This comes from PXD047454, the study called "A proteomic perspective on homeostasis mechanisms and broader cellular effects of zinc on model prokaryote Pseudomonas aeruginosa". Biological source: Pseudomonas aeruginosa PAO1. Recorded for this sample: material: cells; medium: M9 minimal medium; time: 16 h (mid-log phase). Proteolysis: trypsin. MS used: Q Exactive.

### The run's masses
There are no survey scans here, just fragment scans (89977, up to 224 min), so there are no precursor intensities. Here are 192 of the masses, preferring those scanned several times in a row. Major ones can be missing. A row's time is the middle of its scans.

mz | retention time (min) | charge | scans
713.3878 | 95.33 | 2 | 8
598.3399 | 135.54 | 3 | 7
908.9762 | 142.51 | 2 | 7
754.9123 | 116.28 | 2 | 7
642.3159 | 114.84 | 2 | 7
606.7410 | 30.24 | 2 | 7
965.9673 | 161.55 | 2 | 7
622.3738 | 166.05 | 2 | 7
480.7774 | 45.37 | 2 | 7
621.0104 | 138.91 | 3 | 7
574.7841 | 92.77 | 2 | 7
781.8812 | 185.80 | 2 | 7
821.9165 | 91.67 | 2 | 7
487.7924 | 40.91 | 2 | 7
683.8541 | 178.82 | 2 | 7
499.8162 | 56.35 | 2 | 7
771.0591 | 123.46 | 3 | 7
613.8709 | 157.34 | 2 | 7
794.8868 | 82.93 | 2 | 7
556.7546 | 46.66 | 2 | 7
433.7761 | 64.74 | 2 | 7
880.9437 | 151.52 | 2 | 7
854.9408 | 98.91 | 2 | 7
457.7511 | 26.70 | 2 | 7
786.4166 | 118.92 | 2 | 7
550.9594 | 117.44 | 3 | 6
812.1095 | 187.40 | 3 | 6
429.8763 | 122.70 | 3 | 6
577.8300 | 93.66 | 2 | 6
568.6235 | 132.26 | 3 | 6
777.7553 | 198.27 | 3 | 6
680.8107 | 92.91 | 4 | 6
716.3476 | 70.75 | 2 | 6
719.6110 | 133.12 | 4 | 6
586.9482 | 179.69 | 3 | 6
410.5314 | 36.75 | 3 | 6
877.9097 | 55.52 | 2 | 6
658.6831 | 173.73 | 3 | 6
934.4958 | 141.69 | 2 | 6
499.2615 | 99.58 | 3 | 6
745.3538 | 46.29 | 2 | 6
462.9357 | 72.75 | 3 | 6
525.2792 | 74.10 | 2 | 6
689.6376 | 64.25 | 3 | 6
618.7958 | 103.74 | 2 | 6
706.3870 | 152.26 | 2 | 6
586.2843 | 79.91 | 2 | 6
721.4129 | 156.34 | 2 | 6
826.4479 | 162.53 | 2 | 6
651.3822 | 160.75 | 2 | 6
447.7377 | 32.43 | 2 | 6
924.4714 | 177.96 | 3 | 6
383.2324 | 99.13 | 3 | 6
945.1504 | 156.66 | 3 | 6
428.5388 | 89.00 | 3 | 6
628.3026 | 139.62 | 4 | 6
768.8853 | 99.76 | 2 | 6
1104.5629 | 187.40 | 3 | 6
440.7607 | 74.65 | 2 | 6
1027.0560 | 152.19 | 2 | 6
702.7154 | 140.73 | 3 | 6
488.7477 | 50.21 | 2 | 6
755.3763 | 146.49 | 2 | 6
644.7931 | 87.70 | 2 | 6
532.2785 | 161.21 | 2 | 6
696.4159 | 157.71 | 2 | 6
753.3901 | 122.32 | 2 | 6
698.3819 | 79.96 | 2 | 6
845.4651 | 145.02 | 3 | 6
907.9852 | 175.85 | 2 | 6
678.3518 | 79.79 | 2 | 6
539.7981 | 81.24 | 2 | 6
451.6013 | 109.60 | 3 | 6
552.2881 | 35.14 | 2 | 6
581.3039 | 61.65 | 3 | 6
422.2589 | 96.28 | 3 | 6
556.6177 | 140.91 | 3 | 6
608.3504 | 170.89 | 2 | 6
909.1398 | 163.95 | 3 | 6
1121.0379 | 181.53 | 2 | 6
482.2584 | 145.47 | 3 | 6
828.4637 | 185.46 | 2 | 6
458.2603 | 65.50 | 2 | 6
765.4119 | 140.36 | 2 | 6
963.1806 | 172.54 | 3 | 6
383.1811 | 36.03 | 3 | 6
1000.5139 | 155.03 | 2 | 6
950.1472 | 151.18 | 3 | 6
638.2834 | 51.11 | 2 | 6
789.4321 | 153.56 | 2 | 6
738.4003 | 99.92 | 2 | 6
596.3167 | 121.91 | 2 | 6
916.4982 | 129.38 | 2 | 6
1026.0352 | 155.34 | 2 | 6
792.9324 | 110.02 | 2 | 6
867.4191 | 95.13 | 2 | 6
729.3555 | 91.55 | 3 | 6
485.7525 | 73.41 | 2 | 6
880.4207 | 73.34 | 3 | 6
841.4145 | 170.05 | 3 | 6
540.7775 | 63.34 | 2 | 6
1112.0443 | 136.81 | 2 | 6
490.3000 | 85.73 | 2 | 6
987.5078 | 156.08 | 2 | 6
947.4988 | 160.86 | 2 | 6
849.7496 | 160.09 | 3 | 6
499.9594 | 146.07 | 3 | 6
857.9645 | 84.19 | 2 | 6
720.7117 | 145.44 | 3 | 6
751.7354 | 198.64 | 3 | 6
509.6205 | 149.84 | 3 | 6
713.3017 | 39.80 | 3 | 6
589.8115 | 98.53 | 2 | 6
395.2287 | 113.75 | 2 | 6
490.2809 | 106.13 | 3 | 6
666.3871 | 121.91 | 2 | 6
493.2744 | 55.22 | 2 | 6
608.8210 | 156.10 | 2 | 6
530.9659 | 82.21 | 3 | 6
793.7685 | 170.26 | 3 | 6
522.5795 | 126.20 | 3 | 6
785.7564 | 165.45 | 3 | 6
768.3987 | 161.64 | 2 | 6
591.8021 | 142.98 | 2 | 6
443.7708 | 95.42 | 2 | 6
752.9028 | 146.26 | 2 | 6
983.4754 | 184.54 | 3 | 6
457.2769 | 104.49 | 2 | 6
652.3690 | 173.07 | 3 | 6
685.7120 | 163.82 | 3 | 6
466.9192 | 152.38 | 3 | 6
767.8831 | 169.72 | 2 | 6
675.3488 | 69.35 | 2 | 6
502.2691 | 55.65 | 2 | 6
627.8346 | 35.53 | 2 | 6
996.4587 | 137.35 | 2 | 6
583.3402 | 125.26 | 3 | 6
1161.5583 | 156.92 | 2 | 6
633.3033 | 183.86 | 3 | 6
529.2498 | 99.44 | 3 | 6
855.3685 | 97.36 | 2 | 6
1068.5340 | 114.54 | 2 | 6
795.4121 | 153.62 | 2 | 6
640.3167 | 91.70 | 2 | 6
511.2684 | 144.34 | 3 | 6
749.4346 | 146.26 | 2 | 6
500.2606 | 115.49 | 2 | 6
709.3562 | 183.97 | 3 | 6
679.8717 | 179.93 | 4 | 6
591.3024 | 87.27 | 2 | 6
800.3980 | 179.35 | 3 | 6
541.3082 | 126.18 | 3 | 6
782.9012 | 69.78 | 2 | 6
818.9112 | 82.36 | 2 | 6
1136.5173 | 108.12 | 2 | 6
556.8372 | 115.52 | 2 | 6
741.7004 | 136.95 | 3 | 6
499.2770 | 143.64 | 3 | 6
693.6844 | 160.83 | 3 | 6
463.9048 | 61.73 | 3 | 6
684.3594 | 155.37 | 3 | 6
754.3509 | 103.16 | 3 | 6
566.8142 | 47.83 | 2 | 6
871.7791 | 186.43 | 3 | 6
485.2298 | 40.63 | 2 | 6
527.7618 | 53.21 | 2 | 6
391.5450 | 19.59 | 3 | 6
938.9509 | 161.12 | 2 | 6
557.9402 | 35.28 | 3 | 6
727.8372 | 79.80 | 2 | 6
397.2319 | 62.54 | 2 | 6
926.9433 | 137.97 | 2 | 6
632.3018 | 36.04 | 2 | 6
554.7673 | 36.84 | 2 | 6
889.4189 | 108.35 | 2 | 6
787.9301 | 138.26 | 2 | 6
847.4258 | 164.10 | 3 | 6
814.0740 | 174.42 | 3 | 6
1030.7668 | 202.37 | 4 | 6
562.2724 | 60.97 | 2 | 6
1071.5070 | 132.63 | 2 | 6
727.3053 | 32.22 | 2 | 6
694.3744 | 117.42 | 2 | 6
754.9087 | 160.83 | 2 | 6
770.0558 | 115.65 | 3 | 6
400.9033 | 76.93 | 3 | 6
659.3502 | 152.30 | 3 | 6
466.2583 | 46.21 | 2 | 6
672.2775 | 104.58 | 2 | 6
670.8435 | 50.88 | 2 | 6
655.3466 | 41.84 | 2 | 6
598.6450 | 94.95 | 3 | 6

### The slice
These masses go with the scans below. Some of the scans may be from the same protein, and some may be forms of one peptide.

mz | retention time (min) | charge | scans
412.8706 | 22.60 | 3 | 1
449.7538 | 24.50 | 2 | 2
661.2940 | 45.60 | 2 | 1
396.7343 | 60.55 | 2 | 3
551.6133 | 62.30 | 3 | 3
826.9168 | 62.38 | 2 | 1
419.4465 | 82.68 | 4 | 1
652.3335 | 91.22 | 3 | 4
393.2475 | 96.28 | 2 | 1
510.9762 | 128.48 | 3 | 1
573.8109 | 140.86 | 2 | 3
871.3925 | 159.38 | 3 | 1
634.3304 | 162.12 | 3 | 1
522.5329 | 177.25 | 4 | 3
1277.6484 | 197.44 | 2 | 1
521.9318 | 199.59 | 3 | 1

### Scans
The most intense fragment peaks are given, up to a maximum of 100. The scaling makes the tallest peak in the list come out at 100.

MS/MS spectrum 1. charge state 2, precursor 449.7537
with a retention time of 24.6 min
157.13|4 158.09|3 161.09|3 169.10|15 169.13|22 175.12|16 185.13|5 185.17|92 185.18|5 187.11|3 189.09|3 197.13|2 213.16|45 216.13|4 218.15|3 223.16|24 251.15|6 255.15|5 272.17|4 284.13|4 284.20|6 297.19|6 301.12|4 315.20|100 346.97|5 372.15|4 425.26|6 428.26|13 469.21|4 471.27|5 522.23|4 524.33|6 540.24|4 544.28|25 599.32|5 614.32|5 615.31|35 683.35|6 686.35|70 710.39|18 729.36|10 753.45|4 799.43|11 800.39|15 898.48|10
Annotation: 218.15 = y2; 315.20 = y3; 544.28 = y6; 615.31 = y7; 686.35 = y8; 799.43 = y9; 213.16 = b2; 284.20 = b3; 297.19 = y3-H2O; 185.17 = a2; 157.13 = int. LA-CO; 169.10 = int. PA; 185.13 = int. LA; 284.13 = int. DPA; 301.12 = int. AGGD
Best candidate: VLAAGGDPAK, probability 99%

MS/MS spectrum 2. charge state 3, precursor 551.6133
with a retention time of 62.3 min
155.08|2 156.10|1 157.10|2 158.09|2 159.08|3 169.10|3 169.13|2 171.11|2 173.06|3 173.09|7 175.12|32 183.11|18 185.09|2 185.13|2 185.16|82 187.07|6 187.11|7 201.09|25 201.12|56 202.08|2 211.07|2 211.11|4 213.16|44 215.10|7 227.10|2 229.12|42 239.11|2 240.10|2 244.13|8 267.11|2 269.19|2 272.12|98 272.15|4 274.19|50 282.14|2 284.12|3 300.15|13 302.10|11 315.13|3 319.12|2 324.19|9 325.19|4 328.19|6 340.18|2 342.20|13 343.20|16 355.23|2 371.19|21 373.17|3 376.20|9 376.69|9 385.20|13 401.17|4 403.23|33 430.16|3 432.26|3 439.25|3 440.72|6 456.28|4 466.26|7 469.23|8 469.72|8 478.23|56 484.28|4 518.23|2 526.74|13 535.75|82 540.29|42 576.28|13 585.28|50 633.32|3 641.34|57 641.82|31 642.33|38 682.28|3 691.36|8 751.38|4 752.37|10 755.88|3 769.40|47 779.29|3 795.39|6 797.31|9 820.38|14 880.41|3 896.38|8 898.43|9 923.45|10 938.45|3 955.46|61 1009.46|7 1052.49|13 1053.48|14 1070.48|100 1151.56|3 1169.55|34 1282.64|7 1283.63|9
Annotation: 175.12 = y1; 274.19 = y2; 403.23 = y3; 540.29 = y4; 641.34 = y5; 769.40 = y6; 385.20 = y6^2; 898.43 = y7; 955.46 = y8; 478.23 = y8^2; 1070.48 = y9; 535.75 = y9^2; 1169.55 = y10; 585.28 = y10^2; 1282.64 = y11; 641.82 = y11^2; 691.36 = y12^2; 755.88 = y13^2; 272.12 = b3; 371.19 = b4; 484.28 = b5; 158.09 = y1-NH3; 751.38 = y6-H2O; 752.37 = y6-NH3; 376.20 = y6-H2O^2; 376.69 = y6-NH3^2; 440.72 = y7-H2O^2; 469.23 = y8-H2O^2; 469.72 = y8-NH3^2; 526.74 = y9-H2O^2; 576.28 = y10-H2O^2; 244.13 = a3; 343.20 = a4; 456.28 = a5; 159.08 = int. GE-CO; 173.06 = int. DG; 173.09 = int. AE-CO; 185.16 = int. VL-CO; 187.07 = int. GE; 187.11 = int. VD-CO; 201.09 = int. AE; 201.12 = int. EV-CO; 211.11 = int. EV-H2O; 213.16 = int. VL; 215.10 = int. VD; 229.12 = int. EV; 239.11 = int. TH; 267.11 = int. HE; 282.14 = int. AEV-H2O; 300.15 = int. AEV; 302.10 = int. DGE; 315.13 = int. GEQ; 324.19 = int. EVL-H2O; 328.19 = int. LVD; 342.20 = int. EVL; 401.17 = int. VDGE; 430.16 = int. DGEQ; 1283.63 = y11 13C
Best candidate: AAEVLVDGEQTHEVR, probability 99%

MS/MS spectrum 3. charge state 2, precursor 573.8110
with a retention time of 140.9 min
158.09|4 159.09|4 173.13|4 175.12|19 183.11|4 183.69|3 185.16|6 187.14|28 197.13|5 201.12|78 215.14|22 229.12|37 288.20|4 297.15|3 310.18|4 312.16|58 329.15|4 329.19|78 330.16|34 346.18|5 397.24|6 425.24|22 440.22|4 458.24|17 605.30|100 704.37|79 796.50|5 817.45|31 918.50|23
Annotation: 175.12 = y1; 329.19 = y3; 458.24 = y4; 605.30 = y5; 704.37 = y6; 817.45 = y7; 918.50 = y8; 229.12 = b2; 330.16 = b3; 158.09 = y1-NH3; 440.22 = y4-H2O; 312.16 = b3-H2O; 425.24 = b4-H2O; 201.12 = a2; 187.14 = int. LT-CO; 197.13 = int. LT-H2O; 215.14 = int. LT
Best candidate: DLTLVFEPGR, probability 99%

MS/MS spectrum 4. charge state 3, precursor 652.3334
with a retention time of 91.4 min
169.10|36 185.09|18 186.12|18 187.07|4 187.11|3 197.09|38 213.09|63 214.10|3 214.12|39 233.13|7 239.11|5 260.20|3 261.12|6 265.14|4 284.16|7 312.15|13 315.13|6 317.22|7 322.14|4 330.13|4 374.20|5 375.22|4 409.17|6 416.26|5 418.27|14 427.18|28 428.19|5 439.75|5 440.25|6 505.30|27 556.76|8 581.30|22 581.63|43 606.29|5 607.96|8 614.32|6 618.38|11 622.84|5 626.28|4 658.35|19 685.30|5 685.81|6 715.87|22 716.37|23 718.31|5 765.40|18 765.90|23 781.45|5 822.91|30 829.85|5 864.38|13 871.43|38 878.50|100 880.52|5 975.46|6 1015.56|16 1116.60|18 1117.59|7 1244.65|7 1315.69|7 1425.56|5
Annotation: 260.20 = y2; 317.22 = y3; 418.27 = y4; 505.30 = y5; 618.38 = y6; 781.45 = y7; 878.50 = y8; 439.75 = y8^2; 1015.56 = y9; 1116.60 = y10; 1244.65 = y11; 622.84 = y11^2; 1315.69 = y12; 658.35 = y12^2; 715.87 = y13^2; 765.40 = y14^2; 822.91 = y15^2; 871.43 = y16^2; 581.30 = y16^3; 214.12 = b2; 614.32 = y11-NH3^2; 197.09 = b2-NH3; 409.17 = b4-NH3; 186.12 = a2; 185.09 = int. PD-CO; 187.07 = int. DA; 213.09 = int. PD; 233.13 = int. PY-CO; 239.11 = int. TH; 261.12 = int. PY; 312.15 = int. PDV; 315.13 = int. DAQ; 330.13 = int. DVD; 374.20 = int. PYI; 427.18 = int. PDVD; 626.28 = int. PDVDAQ; 581.63 = y16^3 13C; 716.37 = y13^2 13C; 765.90 = y14^2 13C
Best candidate: VNPDVDAQTHPYISTGLK, probability 99%

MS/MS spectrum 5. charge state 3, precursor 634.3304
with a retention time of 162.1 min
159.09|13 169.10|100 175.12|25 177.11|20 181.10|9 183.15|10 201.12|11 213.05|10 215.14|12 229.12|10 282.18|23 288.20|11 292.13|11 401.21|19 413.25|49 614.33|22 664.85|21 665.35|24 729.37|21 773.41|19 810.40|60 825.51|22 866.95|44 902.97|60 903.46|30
Annotation: 175.12 = y1; 825.51 = y7; 413.25 = y7^2; 664.85 = y11^2; 810.40 = y13^2; 866.95 = y14^2; 169.10 = b2; 282.18 = b3; 292.13 = int. YQ; 159.09 = imm W; 665.35 = y11^2 13C
Best candidate: PALYQAWMDVQAVRPR, probability 85%

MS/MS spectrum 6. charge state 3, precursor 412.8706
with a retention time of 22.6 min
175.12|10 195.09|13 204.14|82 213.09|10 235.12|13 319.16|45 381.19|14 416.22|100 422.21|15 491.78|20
Annotation: 204.14 = y2; 319.16 = y3; 416.22 = y4; 195.09 = int. HG; 213.09 = int. PD; 235.12 = int. PH; 422.21 = int. HGLN
Best candidate: NPHGLNTSPDGK, probability 90%

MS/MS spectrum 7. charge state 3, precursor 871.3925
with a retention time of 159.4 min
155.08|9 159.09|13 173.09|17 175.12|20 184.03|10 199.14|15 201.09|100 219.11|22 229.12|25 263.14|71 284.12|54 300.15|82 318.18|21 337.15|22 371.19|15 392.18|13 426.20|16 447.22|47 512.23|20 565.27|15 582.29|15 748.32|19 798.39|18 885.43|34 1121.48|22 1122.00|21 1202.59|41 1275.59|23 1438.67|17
Annotation: 175.12 = y1; 798.39 = y8; 885.43 = y9; 1275.59 = y12; 1438.67 = y13; 1121.48 = y20^2; 201.09 = b2; 300.15 = b3; 371.19 = b4; 173.09 = a2; 155.08 = int. PG; 229.12 = int. EV; 284.12 = int. PGE; 512.23 = int. PGELD; 159.09 = imm W
Best candidate: AEVAPGELDEYYGFWSGGHSGEVR, probability 90%

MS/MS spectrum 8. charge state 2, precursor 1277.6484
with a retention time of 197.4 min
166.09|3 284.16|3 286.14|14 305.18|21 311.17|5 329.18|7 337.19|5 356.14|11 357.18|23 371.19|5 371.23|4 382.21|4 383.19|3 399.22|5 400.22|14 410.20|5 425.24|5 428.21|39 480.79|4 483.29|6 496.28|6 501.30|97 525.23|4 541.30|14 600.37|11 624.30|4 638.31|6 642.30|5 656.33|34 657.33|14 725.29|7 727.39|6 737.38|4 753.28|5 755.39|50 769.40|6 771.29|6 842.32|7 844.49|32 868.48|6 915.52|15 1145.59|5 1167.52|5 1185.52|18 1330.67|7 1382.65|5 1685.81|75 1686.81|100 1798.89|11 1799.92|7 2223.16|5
Annotation: none
Best candidate: no reliable match

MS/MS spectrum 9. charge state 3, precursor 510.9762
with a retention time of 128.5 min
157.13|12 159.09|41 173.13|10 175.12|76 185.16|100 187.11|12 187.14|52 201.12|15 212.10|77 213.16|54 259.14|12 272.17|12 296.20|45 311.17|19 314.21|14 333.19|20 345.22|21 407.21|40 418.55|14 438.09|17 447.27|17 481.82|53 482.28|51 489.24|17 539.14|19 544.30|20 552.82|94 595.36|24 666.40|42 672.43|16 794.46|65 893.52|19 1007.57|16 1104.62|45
Annotation: 175.12 = y1; 345.22 = y3; 482.28 = y4; 595.36 = y5; 666.40 = y6; 794.46 = y7; 893.52 = y8; 447.27 = y8^2; 1007.57 = y9; 1104.62 = y10; 552.82 = y10^2; 213.16 = b2; 314.21 = b3; 544.30 = y10-NH3^2; 296.20 = b3-H2O; 185.16 = a2; 173.13 = int. VT-CO; 201.12 = int. VT; 212.10 = int. PN; 311.17 = int. PNV
Best candidate: IVTIPNVQAIHGLR, probability 99%

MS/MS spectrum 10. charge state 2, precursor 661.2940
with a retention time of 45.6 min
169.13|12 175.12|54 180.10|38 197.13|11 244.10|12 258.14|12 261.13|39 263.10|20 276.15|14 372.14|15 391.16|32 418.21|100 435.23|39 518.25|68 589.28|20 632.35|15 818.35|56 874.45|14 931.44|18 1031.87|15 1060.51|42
Annotation: none
Best candidate: none found

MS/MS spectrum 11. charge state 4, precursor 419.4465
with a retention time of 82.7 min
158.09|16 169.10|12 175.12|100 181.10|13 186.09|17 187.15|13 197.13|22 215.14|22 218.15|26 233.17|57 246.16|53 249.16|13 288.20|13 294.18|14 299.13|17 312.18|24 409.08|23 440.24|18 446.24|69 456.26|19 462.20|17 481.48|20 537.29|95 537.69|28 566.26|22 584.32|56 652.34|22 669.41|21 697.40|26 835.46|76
Annotation: none
Best candidate: not identified

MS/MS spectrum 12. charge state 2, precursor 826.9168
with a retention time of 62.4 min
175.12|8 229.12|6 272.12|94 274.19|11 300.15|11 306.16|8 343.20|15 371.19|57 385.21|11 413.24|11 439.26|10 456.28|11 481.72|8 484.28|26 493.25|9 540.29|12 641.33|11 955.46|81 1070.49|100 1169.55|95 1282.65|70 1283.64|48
The same neutral mass as scan 2, at another charge and at about the same time. Recurring here: that scan's y1, y2, y4, y5, y8, y9, y10 and y11.
Annotation: 175.12 = y1; 274.19 = y2; 540.29 = y4; 641.33 = y5; 955.46 = y8; 1070.49 = y9; 1169.55 = y10; 1282.65 = y11; 272.12 = b3; 371.19 = b4; 484.28 = b5; 343.20 = a4; 456.28 = a5; 229.12 = int. EV; 300.15 = int. AEV; 385.21 = int. LVDG; 413.24 = int. AEVL
Best candidate: AAEVLVDGEQTHEVR, probability 99%

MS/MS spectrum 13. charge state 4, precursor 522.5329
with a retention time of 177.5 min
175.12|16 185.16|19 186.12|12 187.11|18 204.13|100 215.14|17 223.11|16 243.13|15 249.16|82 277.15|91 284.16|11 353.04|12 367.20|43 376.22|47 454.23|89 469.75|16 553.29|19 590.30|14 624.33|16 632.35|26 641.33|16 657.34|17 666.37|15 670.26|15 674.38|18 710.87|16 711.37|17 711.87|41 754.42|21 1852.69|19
Annotation: none
Best candidate: no confident match

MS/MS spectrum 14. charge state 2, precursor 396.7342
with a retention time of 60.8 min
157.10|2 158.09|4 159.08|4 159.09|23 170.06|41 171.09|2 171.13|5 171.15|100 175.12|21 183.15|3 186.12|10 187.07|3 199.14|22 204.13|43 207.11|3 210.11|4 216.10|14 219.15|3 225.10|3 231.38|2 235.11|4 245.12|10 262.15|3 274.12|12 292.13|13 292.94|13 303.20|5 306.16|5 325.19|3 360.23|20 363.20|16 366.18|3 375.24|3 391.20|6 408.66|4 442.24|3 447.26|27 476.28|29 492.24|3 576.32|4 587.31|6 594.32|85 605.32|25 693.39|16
Annotation: 204.13 = y2; 303.20 = y3; 360.23 = y4; 447.26 = y5; 594.32 = y6; 693.39 = y7; 199.14 = b2; 186.12 = y2-H2O; 576.32 = y6-H2O; 171.15 = a2; 157.10 = int. GV; 207.11 = int. FS-CO; 235.11 = int. FS; 274.12 = int. FSG-H2O; 292.13 = int. FSG; 391.20 = int. VFSG
Best candidate: VVFSGVGK, probability 99%

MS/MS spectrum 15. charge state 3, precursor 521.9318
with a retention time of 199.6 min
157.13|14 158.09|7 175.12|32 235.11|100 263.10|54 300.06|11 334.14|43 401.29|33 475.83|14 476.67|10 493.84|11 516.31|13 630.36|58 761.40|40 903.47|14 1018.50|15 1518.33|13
Annotation: 175.12 = y1; 401.29 = y3; 516.31 = y4; 630.36 = y5; 761.40 = y6; 903.47 = y8; 1018.50 = y9; 263.10 = b2; 334.14 = b3; 158.09 = y1-NH3; 235.11 = a2
Best candidate: DFAIVDAAMNDLIR, probability 99%

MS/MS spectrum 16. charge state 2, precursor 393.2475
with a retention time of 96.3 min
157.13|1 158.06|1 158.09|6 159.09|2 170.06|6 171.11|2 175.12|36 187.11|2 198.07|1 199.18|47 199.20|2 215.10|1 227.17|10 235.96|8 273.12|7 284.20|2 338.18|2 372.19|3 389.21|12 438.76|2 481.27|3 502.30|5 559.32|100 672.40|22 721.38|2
Annotation: 175.12 = y1; 389.21 = y3; 502.30 = y4; 559.32 = y5; 672.40 = y6; 227.17 = b2; 284.20 = b3; 158.09 = y1-NH3; 273.12 = y2-NH3; 372.19 = y3-NH3; 199.18 = a2; 171.11 = int. LG; 187.11 = int. VD-CO; 215.10 = int. VD
Best candidate: LLGLVDR, probability 99%

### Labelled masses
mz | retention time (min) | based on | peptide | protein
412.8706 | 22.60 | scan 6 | NPHGLNTSPDGK | nosZ
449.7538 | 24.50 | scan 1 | VLAAGGDPAK | lysA
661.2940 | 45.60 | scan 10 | unknown | -
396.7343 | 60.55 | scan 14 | VVFSGVGK | lysA
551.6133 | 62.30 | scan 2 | AAEVLVDGEQTHEVR | lysA
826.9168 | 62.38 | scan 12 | AAEVLVDGEQTHEVR | lysA
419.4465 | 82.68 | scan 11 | unknown | -
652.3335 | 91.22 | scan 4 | VNPDVDAQTHPYISTGLK | lysA
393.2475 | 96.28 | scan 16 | LLGLVDR | lysA
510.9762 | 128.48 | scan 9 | IVTIPNVQAIHGLR | nosZ
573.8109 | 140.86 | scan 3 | DLTLVFEPGR | lysA
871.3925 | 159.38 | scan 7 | AEVAPGELDEYYGFWSGGHSGEVR | nosZ
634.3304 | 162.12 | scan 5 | PALYQAWMDVQAVRPR | lysA
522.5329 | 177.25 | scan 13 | unknown | -
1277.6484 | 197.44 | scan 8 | unknown | -
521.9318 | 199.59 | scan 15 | DFAIVDAAMNDLIR | lysA

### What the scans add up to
- Scans 1, 2, 3, 4, 5, 12, 14, 15 and 16: 8 peptides of Diaminopimelate decarboxylase (lysA, P19572). These scans cover residues 89-106, 150-167, 217-223, 267-276, 299-328 and 384-398 of its 415 residues.
- Scans 6, 7 and 9: 3 peptides of Nitrous-oxide reductase (nosZ, Q9HYL2). These scans cover residues 58-81, 166-179 and 322-333 of its 636 residues.